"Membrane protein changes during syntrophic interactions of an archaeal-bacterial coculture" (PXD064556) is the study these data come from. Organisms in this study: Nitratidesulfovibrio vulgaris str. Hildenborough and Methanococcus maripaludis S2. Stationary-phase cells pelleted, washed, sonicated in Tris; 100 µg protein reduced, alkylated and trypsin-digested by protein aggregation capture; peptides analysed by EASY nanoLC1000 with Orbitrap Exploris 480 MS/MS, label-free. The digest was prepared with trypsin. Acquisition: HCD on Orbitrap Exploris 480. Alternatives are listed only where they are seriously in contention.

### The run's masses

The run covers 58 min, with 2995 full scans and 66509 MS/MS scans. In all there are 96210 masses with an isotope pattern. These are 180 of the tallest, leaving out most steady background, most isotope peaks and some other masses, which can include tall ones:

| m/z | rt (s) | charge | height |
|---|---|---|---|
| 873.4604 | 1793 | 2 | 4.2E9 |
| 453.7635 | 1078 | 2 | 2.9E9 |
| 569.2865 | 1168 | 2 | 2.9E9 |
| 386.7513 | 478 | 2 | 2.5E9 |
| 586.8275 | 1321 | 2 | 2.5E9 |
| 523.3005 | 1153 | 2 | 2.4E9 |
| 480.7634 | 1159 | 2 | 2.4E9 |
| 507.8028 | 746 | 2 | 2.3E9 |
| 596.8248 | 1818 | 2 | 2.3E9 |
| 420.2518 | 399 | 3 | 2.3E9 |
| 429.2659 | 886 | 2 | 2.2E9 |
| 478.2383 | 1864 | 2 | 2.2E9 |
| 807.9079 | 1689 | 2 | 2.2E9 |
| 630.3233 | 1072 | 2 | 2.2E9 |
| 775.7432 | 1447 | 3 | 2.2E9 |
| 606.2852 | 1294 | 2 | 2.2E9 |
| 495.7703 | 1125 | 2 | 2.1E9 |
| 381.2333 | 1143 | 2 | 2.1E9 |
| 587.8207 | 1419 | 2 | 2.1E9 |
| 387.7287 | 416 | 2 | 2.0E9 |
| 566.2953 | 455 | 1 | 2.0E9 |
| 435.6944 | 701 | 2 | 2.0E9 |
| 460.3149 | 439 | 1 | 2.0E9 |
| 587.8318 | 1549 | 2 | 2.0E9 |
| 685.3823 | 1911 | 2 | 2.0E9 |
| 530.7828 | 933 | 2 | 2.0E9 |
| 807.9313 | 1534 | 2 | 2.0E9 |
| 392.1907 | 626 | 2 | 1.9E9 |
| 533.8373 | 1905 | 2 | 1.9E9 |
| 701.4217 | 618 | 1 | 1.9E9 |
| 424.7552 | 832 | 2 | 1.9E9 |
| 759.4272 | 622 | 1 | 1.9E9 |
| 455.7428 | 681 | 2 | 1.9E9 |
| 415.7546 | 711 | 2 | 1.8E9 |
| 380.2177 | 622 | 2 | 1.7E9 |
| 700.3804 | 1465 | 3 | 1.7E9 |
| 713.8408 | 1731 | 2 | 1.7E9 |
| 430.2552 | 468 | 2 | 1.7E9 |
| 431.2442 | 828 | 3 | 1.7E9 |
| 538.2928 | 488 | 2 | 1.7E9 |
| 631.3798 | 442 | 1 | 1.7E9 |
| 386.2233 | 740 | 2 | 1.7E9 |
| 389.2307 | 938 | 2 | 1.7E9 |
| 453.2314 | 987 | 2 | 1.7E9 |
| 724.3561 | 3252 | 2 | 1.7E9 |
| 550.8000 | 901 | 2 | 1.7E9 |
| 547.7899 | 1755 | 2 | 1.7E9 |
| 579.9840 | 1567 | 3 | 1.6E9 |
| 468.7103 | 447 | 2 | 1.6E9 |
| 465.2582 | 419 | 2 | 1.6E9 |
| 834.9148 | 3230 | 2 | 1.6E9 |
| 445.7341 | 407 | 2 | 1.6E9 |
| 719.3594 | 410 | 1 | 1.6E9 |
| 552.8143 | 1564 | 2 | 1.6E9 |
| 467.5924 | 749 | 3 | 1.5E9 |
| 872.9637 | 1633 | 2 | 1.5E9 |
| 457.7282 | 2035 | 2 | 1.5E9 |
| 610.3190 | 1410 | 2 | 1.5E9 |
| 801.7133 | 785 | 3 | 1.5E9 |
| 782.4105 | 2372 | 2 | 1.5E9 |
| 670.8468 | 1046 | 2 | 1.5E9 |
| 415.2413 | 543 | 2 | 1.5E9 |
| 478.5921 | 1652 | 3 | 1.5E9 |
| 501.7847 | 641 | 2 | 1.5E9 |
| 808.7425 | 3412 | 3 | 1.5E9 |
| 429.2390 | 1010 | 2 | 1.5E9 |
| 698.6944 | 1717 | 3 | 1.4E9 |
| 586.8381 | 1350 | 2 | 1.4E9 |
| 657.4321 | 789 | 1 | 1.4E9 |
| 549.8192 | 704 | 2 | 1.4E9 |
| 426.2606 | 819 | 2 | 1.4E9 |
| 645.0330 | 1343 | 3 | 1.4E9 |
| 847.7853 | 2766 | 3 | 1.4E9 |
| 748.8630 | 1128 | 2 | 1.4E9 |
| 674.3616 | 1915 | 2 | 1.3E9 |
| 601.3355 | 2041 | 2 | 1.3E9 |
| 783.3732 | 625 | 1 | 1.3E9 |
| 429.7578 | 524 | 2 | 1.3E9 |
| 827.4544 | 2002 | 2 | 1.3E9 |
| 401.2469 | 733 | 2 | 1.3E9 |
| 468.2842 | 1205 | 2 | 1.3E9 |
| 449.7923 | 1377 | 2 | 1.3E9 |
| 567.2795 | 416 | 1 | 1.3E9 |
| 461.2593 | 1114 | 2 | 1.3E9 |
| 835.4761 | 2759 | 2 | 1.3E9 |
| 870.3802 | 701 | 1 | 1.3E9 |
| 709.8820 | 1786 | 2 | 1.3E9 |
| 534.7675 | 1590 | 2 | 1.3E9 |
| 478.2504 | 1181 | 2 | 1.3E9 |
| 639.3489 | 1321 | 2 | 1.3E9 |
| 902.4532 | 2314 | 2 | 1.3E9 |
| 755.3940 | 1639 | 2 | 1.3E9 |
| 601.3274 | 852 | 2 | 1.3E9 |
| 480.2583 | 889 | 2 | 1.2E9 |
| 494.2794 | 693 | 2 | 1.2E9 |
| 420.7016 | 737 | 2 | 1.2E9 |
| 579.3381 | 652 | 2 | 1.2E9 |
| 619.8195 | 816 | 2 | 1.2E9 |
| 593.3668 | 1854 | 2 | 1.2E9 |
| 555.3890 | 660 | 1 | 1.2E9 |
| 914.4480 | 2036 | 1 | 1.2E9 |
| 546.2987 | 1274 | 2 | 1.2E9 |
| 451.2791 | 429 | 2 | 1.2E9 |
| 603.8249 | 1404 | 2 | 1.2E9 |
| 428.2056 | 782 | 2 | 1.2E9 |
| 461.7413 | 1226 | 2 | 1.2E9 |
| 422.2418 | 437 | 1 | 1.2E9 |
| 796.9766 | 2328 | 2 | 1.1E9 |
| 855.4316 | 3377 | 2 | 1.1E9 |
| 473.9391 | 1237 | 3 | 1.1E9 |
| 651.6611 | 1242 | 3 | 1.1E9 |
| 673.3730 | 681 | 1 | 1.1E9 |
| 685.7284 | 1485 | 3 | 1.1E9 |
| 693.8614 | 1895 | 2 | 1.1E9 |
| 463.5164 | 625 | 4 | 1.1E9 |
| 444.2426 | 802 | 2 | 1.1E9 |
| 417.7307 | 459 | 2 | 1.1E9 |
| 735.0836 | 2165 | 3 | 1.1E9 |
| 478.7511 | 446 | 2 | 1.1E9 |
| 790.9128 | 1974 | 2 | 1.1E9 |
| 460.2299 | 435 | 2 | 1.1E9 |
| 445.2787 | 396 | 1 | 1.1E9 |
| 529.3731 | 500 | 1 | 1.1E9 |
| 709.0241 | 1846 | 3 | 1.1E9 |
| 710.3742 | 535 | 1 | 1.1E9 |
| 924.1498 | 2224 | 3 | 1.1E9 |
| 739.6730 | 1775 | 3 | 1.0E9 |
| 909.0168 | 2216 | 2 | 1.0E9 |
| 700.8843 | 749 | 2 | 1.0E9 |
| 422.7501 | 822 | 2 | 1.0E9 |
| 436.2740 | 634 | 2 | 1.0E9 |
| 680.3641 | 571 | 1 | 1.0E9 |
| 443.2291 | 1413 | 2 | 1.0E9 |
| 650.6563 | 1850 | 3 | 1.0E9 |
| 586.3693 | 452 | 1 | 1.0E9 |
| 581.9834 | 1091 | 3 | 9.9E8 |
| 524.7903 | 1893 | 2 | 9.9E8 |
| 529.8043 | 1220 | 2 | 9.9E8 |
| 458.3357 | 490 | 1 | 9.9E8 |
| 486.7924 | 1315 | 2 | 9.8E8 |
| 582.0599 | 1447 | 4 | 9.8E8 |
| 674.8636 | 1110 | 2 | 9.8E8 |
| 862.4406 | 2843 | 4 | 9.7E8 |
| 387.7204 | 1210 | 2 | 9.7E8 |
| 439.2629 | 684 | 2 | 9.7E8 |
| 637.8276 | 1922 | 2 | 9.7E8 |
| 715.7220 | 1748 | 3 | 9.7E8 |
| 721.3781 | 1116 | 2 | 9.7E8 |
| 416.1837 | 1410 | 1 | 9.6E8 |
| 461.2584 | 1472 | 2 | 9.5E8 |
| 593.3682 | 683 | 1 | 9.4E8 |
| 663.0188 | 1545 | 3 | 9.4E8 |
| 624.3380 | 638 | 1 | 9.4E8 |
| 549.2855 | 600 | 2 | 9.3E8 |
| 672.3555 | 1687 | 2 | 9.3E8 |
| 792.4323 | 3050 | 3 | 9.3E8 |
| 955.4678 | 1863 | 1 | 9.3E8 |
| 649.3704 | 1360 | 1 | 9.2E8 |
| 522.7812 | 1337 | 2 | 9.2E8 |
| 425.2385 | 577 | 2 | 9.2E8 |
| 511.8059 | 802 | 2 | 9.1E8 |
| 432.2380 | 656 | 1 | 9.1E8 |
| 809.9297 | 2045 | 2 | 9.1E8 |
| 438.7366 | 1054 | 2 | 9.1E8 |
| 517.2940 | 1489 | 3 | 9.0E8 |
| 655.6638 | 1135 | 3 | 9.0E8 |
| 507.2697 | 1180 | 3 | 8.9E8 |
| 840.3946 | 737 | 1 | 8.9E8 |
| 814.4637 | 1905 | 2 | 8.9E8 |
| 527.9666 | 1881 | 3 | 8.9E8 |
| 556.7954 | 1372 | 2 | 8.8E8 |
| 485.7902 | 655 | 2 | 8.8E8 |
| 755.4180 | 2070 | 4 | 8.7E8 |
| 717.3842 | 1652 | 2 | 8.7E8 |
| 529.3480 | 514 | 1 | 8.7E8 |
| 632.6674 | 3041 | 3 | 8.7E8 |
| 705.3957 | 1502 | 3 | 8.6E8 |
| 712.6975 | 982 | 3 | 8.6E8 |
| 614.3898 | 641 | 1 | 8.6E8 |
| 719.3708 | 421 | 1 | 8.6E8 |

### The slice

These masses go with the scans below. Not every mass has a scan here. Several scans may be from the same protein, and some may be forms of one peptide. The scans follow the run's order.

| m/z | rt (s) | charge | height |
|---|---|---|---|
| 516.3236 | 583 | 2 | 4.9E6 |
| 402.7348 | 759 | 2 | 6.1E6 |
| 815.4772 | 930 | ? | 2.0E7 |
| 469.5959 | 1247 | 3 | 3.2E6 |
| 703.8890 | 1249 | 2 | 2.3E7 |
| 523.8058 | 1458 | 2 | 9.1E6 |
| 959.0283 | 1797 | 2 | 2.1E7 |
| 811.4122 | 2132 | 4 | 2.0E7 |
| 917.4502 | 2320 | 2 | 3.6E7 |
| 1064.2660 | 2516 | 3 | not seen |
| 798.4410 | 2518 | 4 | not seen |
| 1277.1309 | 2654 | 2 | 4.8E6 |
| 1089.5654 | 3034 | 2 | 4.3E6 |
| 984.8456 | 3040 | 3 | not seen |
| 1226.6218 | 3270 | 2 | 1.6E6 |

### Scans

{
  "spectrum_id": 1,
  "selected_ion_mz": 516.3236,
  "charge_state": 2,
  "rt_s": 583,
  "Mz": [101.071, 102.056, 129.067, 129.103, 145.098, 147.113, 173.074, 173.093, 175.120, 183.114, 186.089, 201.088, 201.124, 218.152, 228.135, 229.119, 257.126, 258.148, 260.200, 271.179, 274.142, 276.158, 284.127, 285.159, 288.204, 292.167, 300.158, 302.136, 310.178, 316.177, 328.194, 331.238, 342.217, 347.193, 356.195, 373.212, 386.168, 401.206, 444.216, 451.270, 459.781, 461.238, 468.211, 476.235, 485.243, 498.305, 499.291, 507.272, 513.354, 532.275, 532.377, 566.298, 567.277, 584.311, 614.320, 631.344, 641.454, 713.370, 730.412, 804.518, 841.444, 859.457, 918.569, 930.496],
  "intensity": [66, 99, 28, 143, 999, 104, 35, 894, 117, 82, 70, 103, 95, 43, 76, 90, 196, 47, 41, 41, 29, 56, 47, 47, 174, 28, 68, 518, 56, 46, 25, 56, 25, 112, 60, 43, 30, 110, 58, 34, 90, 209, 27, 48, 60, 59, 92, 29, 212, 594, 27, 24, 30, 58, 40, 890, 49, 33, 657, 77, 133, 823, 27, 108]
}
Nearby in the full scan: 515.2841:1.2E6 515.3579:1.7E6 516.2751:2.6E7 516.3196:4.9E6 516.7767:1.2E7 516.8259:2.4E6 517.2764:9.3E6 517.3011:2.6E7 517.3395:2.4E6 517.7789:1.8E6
Fragment matches: y1+ +R 175.120, y4+ +PLK 513.354, y5+ +K 641.454, y6+ +Y 804.518, y7+ +N 918.569, y7++ 459.781, b2+ +LN 228.135, y7-NH3++ 451.270, b5-NH3++ 300.158
Interpretation: LNYKPLKR
P(correct): 85%
Alternative assignments: another sequence or form 15%
Source protein: Pyruvate oxidoreductase (Synthase) subunit beta (porB, Q6LX48, Methanococcus maripaludis)

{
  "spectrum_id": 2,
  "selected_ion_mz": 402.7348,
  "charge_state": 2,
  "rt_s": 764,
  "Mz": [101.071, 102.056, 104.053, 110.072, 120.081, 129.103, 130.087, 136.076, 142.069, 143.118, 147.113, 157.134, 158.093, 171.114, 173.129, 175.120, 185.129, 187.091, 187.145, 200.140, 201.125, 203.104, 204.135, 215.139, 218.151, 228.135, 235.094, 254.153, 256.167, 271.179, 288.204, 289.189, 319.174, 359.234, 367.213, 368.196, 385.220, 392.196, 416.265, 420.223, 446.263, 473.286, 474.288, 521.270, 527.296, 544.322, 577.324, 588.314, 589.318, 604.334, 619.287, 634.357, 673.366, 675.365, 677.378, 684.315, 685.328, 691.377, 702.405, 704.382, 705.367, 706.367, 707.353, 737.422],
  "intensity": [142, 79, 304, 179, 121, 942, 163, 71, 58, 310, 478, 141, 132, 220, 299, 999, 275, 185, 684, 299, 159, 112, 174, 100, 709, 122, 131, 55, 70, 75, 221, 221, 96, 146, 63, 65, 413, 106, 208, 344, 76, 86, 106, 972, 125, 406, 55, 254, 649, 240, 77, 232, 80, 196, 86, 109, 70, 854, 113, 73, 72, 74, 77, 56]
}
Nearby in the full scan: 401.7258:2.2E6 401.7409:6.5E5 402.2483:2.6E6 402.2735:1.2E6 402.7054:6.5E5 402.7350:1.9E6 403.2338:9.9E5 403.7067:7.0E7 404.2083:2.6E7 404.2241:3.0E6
Fragment matches: y1+ +R 175.120, y3+ +GS 319.174, y4+ +T 420.223, y5+ +T 521.270, y6+ +I 634.357, y7+ +G 691.377, b2+ +LG 171.114, y1-NH3+ 158.093, y7-H2O+ 673.366, a2+ 143.118
Interpretation: LGITTGSR
P(correct): 99%
Alternative assignments: -
Source protein: Lipoprotein releasing system, permease protein (DVU_2375, Q729H6, Nitratidesulfovibrio vulgaris)

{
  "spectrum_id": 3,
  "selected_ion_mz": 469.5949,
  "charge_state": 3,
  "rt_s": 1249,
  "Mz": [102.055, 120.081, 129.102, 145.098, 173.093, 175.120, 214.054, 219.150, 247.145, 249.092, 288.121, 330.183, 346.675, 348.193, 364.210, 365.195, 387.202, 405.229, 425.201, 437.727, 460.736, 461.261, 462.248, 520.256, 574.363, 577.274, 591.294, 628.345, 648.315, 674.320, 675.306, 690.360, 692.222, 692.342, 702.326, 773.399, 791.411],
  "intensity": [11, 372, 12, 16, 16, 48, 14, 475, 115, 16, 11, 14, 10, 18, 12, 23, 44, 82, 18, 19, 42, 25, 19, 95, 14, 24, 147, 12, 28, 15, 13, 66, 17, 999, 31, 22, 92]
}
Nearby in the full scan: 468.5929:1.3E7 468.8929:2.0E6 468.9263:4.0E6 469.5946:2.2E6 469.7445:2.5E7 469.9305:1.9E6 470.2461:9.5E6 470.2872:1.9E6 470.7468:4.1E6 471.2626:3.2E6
Fragment matches: y5+ 574.363, b3+ +HLN 365.195, b4+ +P 462.248, b5+ +E 591.294, b8++ +EIS 460.736, y1-H2O+ 129.102, b6-H2O+ 702.326, imm. E 102.055
Interpretation: HLNPEEISVIQK
P(correct): 90%
Alternative assignments: -
Source protein: Pyruvate oxidoreductase (Synthase) subunit beta (porB, Q6LX48, Methanococcus maripaludis)
Probable co-eluting peptide: FVTADMVR/2 at m/z 469.74, with y1+ 175.120, b2+ 247.145, b3+ 348.193, y3+ 405.229, y4+ 520.256, y6+ 692.342, y7+ 791.411

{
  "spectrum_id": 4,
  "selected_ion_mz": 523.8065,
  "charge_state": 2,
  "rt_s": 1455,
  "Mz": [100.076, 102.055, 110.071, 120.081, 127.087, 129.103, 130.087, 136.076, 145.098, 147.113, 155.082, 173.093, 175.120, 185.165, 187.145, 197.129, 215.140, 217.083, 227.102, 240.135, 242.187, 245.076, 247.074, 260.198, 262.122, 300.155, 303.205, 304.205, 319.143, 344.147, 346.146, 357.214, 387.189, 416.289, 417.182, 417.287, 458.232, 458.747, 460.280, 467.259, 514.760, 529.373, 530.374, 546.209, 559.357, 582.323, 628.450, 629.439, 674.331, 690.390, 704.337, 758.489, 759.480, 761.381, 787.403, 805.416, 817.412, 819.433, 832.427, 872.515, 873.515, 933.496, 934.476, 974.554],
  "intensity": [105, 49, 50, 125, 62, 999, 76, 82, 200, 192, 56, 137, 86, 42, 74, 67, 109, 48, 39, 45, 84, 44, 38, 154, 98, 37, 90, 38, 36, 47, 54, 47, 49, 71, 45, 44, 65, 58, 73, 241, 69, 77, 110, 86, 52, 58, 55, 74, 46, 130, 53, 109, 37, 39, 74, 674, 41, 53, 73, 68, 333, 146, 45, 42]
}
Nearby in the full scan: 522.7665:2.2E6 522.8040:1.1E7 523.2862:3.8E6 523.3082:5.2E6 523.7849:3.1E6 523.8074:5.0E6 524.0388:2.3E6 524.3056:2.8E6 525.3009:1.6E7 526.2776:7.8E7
Fragment matches: y1+ +K 147.113, y2+ +L 260.198, b2+ +KI 242.187, b3+ +D 357.214, b6+ +STE 674.331, y1-H2O+ 129.103, y1-NH3+ 130.087, imm. E 102.055
Interpretation: KIDSTELLK
P(correct): 60%
Alternative assignments: another sequence or form 40%
Source protein: a variant or close relative of 4-phosphopantoate--beta-alanine ligase (MMP1306, Q6LXP3, Methanococcus maripaludis), if the peptide is right
Probable co-eluting peptide: ATDEVLLGVK/2 at m/z 522.80, with b2+ 173.093, y3+ 303.205, y4+ 416.289, y5+ 529.373, y8+ 872.515

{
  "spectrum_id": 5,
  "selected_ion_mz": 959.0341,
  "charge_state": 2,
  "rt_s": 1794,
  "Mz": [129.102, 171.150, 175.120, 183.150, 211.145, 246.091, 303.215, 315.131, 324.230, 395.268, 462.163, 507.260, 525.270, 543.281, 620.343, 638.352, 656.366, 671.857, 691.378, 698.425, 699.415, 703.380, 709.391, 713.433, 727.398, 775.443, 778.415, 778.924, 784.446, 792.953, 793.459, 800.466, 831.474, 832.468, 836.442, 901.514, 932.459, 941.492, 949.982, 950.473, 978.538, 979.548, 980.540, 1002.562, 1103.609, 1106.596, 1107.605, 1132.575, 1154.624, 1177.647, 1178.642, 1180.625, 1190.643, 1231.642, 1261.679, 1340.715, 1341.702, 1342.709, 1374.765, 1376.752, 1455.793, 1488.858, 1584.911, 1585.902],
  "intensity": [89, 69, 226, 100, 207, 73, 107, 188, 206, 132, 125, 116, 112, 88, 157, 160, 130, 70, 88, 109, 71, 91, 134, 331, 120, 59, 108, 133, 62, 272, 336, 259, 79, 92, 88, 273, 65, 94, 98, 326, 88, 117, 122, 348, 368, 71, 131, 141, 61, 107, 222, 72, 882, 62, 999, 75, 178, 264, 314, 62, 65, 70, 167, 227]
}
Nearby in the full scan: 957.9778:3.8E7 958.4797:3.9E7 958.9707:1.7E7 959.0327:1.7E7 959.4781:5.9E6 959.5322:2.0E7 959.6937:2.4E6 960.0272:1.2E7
Fragment matches: y1+ +R 175.120, y7+ 713.433, y8+ +S 800.466, y9+ +T 901.514, y10+ +T 1002.562, y11+ +T 1103.609, y12+ +S 1190.643, y13+ +A 1261.679, y14+ +L 1374.765, y16+ +PL 1584.911, y16++ 792.953, b6+ 543.281, b7+ +L 656.366, b8+ +A 727.398, y16-NH3++ 784.446, b4-H2O+ 315.131, b6-H2O+ 525.270, b7-H2O+ 638.352, b8-H2O+ 709.391, int PL-CO 183.150, int PL 211.145, int PLL 324.230, int PLLA 395.268, y16++ isotope 793.459, y16+ isotope 1585.902
Interpretation: SGSTPLLASTTTSPAGSLIR
P(correct): 90%
Alternative assignments: -
Source protein: Pyruvate oxidoreductase (Synthase) subunit beta (porB, Q6LX48, Methanococcus maripaludis)
Probable co-eluting peptide: NMDTLYAQFKAEAEKR/2 at m/z 957.98, with b2+ 246.091, y2+ 303.215, y6+ 703.380, y7+ 831.474, y8+ 978.538, y9+ 1106.596

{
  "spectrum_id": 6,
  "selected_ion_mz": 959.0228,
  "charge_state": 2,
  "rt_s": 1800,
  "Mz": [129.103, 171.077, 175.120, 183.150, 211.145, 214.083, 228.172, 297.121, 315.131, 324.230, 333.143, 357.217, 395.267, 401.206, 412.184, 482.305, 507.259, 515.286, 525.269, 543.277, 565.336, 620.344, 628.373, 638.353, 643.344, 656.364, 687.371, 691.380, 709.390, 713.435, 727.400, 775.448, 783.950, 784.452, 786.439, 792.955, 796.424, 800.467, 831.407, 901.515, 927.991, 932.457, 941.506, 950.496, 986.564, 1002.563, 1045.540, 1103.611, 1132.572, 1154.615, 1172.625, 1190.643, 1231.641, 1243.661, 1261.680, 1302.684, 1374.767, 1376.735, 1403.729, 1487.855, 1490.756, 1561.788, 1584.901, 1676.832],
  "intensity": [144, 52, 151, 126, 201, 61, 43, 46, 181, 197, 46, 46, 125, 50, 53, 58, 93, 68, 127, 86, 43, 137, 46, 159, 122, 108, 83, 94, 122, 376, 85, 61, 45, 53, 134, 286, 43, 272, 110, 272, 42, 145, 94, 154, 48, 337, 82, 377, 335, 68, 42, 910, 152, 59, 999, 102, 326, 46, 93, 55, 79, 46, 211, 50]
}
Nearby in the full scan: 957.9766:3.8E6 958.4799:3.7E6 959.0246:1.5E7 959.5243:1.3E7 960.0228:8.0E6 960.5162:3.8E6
The same precursor as scan 5 and at about the same time. The peaks in common include that scan's y9+, y10+, y11+, y12+, y13+, y14+, y16+ and y16++.
Fragment matches: y1+ +R 175.120, y7+ 713.435, y8+ +S 800.467, y9+ +T 901.515, y10+ +T 1002.563, y11+ +T 1103.611, y12+ +S 1190.643, y13+ +A 1261.680, y14+ +L 1374.767, y15+ +L 1487.855, y16+ +P 1584.901, y16++ 792.955, b4+ 333.143, b6+ +PL 543.277, b7+ +L 656.364, b8+ +A 727.400, y12-H2O+ 1172.625, y13-H2O+ 1243.661, y16-H2O++ 783.950, b3-H2O+ 214.083, b4-H2O+ 315.131, b5-H2O+ 412.184, b6-H2O+ 525.269, b7-H2O+ 638.353, b8-H2O+ 709.390, b9-H2O+ 796.424, a6+ 515.286, a7+ 628.373, int PL-CO 183.150, int PL 211.145, int PLL 324.230, int PLLA 395.267, y16-H2O++ isotope 784.452
Interpretation: SGSTPLLASTTTSPAGSLIR
P(correct): 99%
Alternative assignments: -
Source protein: Pyruvate oxidoreductase (Synthase) subunit beta (porB, Q6LX48, Methanococcus maripaludis)

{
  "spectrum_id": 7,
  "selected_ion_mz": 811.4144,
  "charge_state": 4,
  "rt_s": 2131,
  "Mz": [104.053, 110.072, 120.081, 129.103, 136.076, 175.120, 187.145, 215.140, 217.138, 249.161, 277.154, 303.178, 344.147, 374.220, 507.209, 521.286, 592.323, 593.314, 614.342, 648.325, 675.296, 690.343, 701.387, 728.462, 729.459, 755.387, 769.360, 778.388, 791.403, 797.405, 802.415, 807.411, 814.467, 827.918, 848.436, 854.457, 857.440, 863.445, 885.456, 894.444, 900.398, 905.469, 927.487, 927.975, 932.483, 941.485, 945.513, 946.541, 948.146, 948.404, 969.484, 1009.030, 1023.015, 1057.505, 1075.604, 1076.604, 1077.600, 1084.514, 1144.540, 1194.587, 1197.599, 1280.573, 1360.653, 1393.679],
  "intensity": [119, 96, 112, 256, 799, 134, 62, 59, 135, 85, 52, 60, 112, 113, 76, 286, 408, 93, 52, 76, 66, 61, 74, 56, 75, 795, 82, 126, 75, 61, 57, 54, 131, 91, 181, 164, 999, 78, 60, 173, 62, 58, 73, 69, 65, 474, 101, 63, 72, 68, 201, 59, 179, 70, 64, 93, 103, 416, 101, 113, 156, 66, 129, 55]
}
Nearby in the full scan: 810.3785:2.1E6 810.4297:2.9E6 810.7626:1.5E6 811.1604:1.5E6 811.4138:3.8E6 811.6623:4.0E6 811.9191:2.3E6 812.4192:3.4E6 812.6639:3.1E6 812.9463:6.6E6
Fragment matches: y1+ +R 175.120, y2+ +Q 303.178, y3+ +A 374.220, y4+ +F 521.286, y5+ +A 592.323, y6+ +Y 755.387, y7+ +V 854.457, y8+ +D 969.484, y9+ +D 1084.514, y10+ +L 1197.599, y11+ +Y 1360.653, b2+ +LT 215.140, b7+ 701.387, b8+ +I 814.467, b9+ +M 945.513, b16++ 857.440, b18++ +PA 941.485, b19++ +Y 1023.015, b22++ +LDD 1194.587, b16-H2O++ 848.436, b18-H2O++ 932.483, a2+ 187.145, int YL-CO 249.161, int YL 277.154, int LDD 344.147, int YLDD 507.209, imm. M 104.053, imm. H 110.072, imm. F 120.081, imm. Y 136.076
Interpretation: LTDKTAAIMPVHYASNPAYLDDVYAFAQR picked at isotope +1
P(correct): 90%
Alternative assignments: -
Source protein: Aminotransferase, DegT/DnrJ/EryC1/StrS family (DVU_0075, Q72FY8, Nitratidesulfovibrio vulgaris)

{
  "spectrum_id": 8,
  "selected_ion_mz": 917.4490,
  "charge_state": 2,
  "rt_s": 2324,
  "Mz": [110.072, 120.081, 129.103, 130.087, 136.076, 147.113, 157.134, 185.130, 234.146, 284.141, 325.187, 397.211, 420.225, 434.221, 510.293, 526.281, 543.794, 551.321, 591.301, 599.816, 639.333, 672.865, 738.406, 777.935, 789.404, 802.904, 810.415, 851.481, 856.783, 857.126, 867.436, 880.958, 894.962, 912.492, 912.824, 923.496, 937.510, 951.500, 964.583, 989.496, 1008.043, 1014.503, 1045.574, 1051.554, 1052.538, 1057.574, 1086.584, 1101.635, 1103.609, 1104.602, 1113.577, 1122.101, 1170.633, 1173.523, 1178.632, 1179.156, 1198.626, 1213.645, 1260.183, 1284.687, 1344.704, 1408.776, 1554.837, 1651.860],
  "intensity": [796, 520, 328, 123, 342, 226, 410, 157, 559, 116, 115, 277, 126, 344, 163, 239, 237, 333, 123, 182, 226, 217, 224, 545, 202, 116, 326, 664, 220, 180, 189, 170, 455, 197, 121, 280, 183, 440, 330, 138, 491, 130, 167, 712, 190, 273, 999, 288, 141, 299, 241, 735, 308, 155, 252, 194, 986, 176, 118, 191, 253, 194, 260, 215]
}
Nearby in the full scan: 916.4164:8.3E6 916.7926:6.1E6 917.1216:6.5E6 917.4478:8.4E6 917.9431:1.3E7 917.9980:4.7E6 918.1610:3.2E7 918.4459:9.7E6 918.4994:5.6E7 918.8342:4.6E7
Fragment matches: none made
Interpretation: not identified
A peptide near this m/z would explain some peaks: ALPQREDIQFPINEHLIVELYSK/3 at m/z 918.17, with y1+ 147.113, b2+ 185.130, y2+ 234.146, y3+ 397.211, y4+ 510.293, y5+ 639.333, y6+ 738.406, b7+ 810.415, b8+ 923.496, b9+ 1051.554, y9+ 1101.635, b10+ 1198.626

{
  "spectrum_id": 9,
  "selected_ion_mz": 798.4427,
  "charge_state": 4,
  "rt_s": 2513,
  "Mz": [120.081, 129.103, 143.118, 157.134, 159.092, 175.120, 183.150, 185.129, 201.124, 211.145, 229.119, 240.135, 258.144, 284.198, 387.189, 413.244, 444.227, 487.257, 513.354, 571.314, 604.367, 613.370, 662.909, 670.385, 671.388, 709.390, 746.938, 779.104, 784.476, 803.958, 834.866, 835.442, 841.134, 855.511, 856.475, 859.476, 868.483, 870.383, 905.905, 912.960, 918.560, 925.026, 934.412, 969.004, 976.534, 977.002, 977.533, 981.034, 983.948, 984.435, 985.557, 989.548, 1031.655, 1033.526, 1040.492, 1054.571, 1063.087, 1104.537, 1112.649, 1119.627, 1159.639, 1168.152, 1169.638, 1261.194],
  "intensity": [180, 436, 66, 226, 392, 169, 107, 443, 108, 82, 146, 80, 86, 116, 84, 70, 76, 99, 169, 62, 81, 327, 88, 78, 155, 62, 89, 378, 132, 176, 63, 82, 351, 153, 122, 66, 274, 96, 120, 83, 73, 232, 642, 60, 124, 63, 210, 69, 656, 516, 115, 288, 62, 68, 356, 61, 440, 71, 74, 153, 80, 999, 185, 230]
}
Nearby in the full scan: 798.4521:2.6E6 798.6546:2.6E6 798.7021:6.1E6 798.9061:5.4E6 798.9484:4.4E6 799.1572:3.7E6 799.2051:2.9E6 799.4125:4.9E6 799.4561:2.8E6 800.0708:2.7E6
Compared with scan 1, the neutral mass is about 2159.11 Da heavier. Recurring here: that scan's y1+, y4+ and y7+.
Fragment matches: y1+ +R 175.120, y4+ +PLK 513.354, y7+ +NYK 918.560, y8+ +L 1031.655, y12++ 746.938, y13++ +N 803.958, y14++ +E 868.483, y15++ +I 925.026, y16++ +E 989.548, y17++ +F 1063.087, y18++ +L 1119.627, y19++ +P 1168.152, y19+++ 779.104, y20++ +W 1261.194, y20+++ 841.134, b2+ +LA 185.129, b3+ +V 284.198, b4+ +E 413.244, b6+ +TG 571.314, b7+ +V 670.385, y14-H2O++ 859.476, y16-NH3++ 981.034, y17-NH3++ 1054.571, y19-NH3++ 1159.639, a2+ 157.134, int PL-CO 183.150, int VE-CO 201.124, int PL 211.145, int VE 229.119, int TGV-H2O 240.135, int TGV 258.144, int VETG 387.189, int TGVW 444.227, int PLFE 487.257, imm. F 120.081, imm. W 159.092
Interpretation: LAVETGVWPLFEIENGEFKLNYKPLKR
P(correct): 99%
Alternative assignments: -
Source protein: Pyruvate oxidoreductase (Synthase) subunit beta (porB, Q6LX48, Methanococcus maripaludis)

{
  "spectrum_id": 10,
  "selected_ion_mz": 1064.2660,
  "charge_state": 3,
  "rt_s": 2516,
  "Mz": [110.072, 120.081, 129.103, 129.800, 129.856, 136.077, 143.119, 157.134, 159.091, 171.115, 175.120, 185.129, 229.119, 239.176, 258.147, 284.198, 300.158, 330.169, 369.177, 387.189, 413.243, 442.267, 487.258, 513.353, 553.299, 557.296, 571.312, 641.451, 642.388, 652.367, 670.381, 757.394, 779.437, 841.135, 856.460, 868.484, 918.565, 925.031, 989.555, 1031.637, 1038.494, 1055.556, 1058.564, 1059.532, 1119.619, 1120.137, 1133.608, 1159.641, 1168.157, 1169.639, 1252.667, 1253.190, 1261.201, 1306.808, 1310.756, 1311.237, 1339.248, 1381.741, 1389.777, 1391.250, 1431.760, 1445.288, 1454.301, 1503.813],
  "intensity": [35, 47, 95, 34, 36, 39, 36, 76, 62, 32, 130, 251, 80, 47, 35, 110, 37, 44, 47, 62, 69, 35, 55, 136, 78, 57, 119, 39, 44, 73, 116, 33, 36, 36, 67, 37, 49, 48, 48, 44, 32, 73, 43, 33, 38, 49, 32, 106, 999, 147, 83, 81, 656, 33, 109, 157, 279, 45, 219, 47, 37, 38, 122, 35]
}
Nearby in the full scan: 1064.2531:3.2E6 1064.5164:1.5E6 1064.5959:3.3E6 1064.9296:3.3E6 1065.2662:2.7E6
Same neutral mass as scan 9, in a different charge state and at about the same time. Recurring here: scan 9's y7+, y8+, y14++, y15++, y16++, y18++, y19++ and y20++.
Fragment matches: y1+ +R 175.120, y4+ +PLK 513.353, y5+ +K 641.451, y7+ +NY 918.565, y8+ +L 1031.637, y10+ +FK 1306.808, y14++ 868.484, y15++ +I 925.031, y16++ +E 989.555, y18++ +LF 1119.619, y19++ +P 1168.157, y20++ +W 1261.201, y22++ +GV 1339.248, y23++ +T 1389.777, y24++ +E 1454.301, y25++ +V 1503.813, b2+ +LA 185.129, b3+ +V 284.198, b4+ +E 413.243, b6+ +TG 571.312, b7+ +V 670.381, b8+ +W 856.460, y19-NH3++ 1159.641, y20-NH3++ 1252.667, y24-H2O++ 1445.288, b6-H2O+ 553.299, b7-H2O+ 652.367, a2+ 157.134, a7+ 642.388, prec-NH3+++ 1058.564, int AV-CO 143.119, int AV 171.115, int VE 229.119, int TGV 258.147, int AVE 300.158, int VET 330.169, int VETG 387.189, int PLFE 487.258, imm. F 120.081, imm. Y 136.077, imm. W 159.091
Interpretation: LAVETGVWPLFEIENGEFKLNYKPLKR
P(correct): 90%
Alternative assignments: -
Source protein: Pyruvate oxidoreductase (Synthase) subunit beta (porB, Q6LX48, Methanococcus maripaludis)

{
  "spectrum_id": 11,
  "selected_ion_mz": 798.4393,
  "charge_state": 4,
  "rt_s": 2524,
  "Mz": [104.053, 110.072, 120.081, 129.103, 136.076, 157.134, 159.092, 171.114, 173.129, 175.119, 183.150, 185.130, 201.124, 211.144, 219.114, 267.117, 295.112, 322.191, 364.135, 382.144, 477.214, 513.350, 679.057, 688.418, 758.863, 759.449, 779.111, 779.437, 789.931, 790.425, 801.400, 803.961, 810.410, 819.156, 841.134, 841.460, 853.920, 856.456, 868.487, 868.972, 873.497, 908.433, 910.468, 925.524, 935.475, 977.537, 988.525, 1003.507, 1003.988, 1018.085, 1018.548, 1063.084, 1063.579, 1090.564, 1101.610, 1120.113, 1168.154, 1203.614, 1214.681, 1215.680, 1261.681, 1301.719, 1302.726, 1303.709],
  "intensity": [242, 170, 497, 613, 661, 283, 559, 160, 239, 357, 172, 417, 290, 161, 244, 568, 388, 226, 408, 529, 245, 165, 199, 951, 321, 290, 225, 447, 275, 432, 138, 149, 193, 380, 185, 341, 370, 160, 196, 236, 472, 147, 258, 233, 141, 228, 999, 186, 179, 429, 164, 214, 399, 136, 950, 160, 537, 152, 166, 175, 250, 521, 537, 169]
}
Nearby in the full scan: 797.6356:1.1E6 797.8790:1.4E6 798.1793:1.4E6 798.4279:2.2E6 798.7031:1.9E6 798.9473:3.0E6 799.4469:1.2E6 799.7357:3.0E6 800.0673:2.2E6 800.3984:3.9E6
Same precursor as scan 9 and at about the same time. Shared peaks include that scan's y1+, y4+, y13++, y14++, y17++, y19++, y19+++ and y20+++.
Fragment matches: y1+ +R 175.119, y4+ +PLK 513.350, y13++ 803.961, y14++ +E 868.487, y17++ +FEI 1063.084, y19++ +PL 1168.154, y19+++ 779.111, y20+++ +W 841.134, b2+ +LA 185.130, b8+ 856.456, y21-H2O++ 1301.719, a2+ 157.134, imm. F 120.081, imm. Y 136.076, imm. W 159.092, y17++ isotope 1063.579
Interpretation: LAVETGVWPLFEIENGEFKLNYKPLKR
P(correct): 90%
Alternative assignments: -
Source protein: Pyruvate oxidoreductase (Synthase) subunit beta (porB, Q6LX48, Methanococcus maripaludis)

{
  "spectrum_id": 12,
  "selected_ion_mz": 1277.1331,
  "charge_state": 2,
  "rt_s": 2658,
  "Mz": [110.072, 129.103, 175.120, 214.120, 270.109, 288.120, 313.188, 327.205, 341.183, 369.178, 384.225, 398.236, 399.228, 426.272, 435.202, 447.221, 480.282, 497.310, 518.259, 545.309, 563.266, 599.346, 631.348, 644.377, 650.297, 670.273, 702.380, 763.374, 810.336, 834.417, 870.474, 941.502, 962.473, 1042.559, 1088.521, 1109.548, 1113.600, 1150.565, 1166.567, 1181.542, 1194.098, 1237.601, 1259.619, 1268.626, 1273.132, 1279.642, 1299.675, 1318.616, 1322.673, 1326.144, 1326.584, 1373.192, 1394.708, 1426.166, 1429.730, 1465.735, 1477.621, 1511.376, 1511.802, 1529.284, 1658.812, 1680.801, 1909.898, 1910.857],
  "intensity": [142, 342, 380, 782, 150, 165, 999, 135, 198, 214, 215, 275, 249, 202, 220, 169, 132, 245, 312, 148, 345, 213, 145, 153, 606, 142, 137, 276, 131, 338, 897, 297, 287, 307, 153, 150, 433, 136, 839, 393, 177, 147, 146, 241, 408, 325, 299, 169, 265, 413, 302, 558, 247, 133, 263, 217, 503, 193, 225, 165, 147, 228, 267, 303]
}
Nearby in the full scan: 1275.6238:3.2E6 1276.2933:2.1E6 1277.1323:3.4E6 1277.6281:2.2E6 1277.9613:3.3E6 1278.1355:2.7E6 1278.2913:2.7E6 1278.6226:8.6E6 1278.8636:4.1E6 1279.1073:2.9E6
Fragment matches: y1+ +R 175.120, y3+ +ME 435.202, y5+ +GA 563.266, y6+ +S 650.297, y7+ +L 763.374, y8+ +A 834.417, y9+ +Q 962.473, y10+ +F 1109.548, y11+ +G 1166.567, y12+ +I 1279.642, y14+ +AD 1465.735, y17+ +GGT 1680.801, y20+ +GGD 1909.898, b2+ +VN 214.120, b3+ +V 313.188, b4+ +I 426.272, b5+ +A 497.310, b6+ +F 644.377, b12+ 1088.521, b5-NH3+ 480.282, prec-NH3++ 1268.626, int TAD-H2O 270.109, int TAD 288.120, int NVI 327.205
Interpretation: VNVIAFGGDGGTADIGFQALSGAMER
P(correct): 99%
Alternative assignments: -
Source protein: Pyruvate oxidoreductase (Synthase) subunit beta (porB, Q6LX48, Methanococcus maripaludis)

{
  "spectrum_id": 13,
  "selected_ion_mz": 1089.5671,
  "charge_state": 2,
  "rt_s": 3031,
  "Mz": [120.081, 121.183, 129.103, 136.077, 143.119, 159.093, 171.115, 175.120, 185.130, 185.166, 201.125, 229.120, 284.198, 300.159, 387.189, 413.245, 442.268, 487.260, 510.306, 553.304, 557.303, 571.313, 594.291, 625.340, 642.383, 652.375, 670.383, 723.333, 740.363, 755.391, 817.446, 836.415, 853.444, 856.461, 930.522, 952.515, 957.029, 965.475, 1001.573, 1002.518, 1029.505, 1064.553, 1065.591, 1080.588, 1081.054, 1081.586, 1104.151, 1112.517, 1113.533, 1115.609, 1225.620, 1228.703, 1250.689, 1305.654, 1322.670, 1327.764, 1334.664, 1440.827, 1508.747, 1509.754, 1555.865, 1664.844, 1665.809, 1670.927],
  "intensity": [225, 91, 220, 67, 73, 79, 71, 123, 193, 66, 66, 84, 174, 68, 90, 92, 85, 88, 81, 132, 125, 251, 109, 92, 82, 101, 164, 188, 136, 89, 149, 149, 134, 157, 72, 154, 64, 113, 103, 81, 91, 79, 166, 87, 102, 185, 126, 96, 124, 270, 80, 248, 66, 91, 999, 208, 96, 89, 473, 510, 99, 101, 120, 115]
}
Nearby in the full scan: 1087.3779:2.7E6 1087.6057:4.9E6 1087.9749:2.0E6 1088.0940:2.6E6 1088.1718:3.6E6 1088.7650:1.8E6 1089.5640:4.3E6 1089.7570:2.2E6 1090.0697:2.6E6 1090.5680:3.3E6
Relative to scan 9, the neutral mass is about 1012.62 Da lighter. Recurring here: scan 9's b2+, b3+, b4+, b6+ and b7+.
Fragment matches: y5+ 594.291, y6+ +E 723.333, y7+ +I 836.415, y8+ +E 965.475, y9+ +F 1112.517, y10+ +L 1225.620, y11+ +P 1322.670, y12+ +W 1508.747, y14+ +GV 1664.844, b2+ +LA 185.130, b3+ +V 284.198, b4+ +E 413.245, b6+ +TG 571.313, b7+ +V 670.383, b8+ +W 856.461, y1-H2O+ 129.103, y11-NH3+ 1305.654, b6-H2O+ 553.304, b7-H2O+ 652.375, a7+ 642.383, prec-NH3++ 1081.054, int AV-CO 143.119, int AV 171.115, int VE-CO 201.125, int VE 229.120, int AVE 300.159, int VETG 387.189, int PLFE 487.260, imm. F 120.081, imm. W 159.093, y12+ isotope 1509.754
Interpretation: LAVETGVWPLFEIENGEFK
P(correct): 99%
Alternative assignments: -
Source protein: Pyruvate oxidoreductase (Synthase) subunit beta (porB, Q6LX48, Methanococcus maripaludis)

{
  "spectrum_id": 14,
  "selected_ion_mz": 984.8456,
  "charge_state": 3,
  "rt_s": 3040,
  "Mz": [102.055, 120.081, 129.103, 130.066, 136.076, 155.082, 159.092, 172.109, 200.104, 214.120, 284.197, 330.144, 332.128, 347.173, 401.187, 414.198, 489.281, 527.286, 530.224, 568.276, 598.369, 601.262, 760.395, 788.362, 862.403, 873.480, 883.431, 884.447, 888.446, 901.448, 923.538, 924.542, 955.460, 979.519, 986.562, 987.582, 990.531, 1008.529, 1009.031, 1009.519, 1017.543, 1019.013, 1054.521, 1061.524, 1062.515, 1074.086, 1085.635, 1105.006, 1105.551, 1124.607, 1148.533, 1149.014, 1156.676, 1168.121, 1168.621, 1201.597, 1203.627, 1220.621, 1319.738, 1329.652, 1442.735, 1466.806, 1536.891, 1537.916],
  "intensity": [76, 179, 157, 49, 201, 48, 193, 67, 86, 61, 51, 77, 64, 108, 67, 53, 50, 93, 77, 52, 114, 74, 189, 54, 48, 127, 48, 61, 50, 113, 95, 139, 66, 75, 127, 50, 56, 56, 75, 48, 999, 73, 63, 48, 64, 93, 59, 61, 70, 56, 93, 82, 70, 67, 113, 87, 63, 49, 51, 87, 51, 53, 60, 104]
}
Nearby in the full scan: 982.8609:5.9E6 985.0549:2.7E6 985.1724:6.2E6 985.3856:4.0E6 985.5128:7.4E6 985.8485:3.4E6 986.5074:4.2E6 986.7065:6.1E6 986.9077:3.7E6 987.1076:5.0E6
Fragment matches: y4+ 489.281, y7+ +GVD 760.395, y8+ +L 873.480, y9+ +L 986.562, y10+ +V 1085.635, y11+ +A 1156.676, y12+ +Y 1319.738, y13+ +F 1466.806, y19++ 1017.543, y20++ +I 1074.086, y21++ +T 1124.607, y22++ +S 1168.121, y23++ +A 1203.627, b2+ +QA 200.104, b3+ +F 347.173, y1-H2O+ 129.103, y19-H2O++ 1008.529, y19-NH3++ 1009.031, b3-NH3+ 330.144, b4-NH3+ 401.187, b5-NH3+ 530.224, b6-NH3+ 601.262, b8-H2O+ 788.362, b9-H2O+ 901.448, a2+ 172.109, int PG 155.082, int AVL 284.197, int LGNE 414.198, int PGLGNE 568.276, imm. E 102.055, imm. F 120.081, imm. Y 136.076, y22++ isotope 1168.621
Interpretation: QAFAEASTIPGLGNEFYAVLLGVDREGK
P(correct): 99%
Alternative assignments: -
Source protein: Cytochrome c-type biogenesis protein CcmF (ccmF, Q72D79, Nitratidesulfovibrio vulgaris)
Probable co-eluting peptide: IIDNAIQFVIDMNAYTK/2 at m/z 985.01, with b5+ 527.286, y8+ 955.460, y9+ 1054.521, y10+ 1201.597, y11+ 1329.652, y12+ 1442.735

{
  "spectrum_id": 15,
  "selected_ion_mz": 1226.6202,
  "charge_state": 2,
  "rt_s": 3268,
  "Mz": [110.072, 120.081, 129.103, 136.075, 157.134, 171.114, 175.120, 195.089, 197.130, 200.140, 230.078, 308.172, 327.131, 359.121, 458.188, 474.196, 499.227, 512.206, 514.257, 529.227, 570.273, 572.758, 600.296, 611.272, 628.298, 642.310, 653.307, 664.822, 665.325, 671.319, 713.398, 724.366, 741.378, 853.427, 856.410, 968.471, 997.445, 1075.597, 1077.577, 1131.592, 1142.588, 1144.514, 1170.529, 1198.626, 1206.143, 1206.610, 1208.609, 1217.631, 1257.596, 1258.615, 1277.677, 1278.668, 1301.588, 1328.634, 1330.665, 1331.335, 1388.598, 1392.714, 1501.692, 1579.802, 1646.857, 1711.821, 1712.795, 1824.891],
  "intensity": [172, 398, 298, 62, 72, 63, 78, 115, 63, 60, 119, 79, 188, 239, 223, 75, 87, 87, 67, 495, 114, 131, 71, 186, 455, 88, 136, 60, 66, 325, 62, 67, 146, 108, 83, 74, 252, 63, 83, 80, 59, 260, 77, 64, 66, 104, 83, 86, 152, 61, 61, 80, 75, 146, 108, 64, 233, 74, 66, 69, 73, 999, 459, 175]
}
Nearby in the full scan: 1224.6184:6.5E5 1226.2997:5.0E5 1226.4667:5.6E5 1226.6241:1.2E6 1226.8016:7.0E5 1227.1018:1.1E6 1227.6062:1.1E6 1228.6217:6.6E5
Fragment matches: none made
Interpretation: none found
A peptide near this m/z would explain some peaks: NDEVAVIPLLSMSDDELMAFSR/2 at m/z 1226.60, with y1+ 175.120, b2+ 230.078, b3+ 359.121, b4+ 458.188, b5+ 529.227, b6+ 628.298, b7+ 741.378, y7+ 853.427, y16+ 1824.891

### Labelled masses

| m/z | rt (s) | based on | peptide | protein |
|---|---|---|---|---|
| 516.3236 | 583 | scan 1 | LNYKPLKR | porB |
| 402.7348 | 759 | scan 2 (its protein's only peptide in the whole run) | LGITTGSR | Lipoprotein releasing system, permease protein (Q729H6) (rests on one peptide) |
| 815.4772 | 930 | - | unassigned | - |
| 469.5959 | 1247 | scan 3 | HLNPEEISVIQK | porB |
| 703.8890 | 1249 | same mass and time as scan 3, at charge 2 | HLNPEEISVIQK | porB |
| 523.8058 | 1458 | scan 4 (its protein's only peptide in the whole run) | KIDSTELLK (uncertain) | a variant or close relative of 4-phosphopantoate--beta-alanine ligase (Q6LXP3), if the peptide is right (rests on one peptide) |
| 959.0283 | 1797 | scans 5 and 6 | SGSTPLLASTTTSPAGSLIR | porB |
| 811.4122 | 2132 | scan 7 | LTDKTAAIMPVHYASNPAYLDDVYAFAQR picked at isotope +1 | Aminotransferase, DegT/DnrJ/EryC1/StrS family (Q72FY8) |
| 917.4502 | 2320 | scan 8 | unassigned | - |
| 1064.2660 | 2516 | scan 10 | LAVETGVWPLFEIENGEFKLNYKPLKR | porB |
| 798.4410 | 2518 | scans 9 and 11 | LAVETGVWPLFEIENGEFKLNYKPLKR | porB |
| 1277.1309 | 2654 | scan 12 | VNVIAFGGDGGTADIGFQALSGAMER | porB |
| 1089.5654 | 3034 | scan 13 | LAVETGVWPLFEIENGEFK | porB |
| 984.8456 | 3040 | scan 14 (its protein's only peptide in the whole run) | QAFAEASTIPGLGNEFYAVLLGVDREGK | ccmF (rests on one peptide) |
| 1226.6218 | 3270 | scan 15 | unassigned | - |

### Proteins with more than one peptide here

- Scans 1, 3, 5, 6, 9, 10, 11, 12 and 13: 6 peptides of Pyruvate oxidoreductase (Synthase) subunit beta (porB, Q6LX48, Methanococcus maripaludis). These scans cover residues 98-123, 145-164, 235-261 and 276-287 of its 298 residues.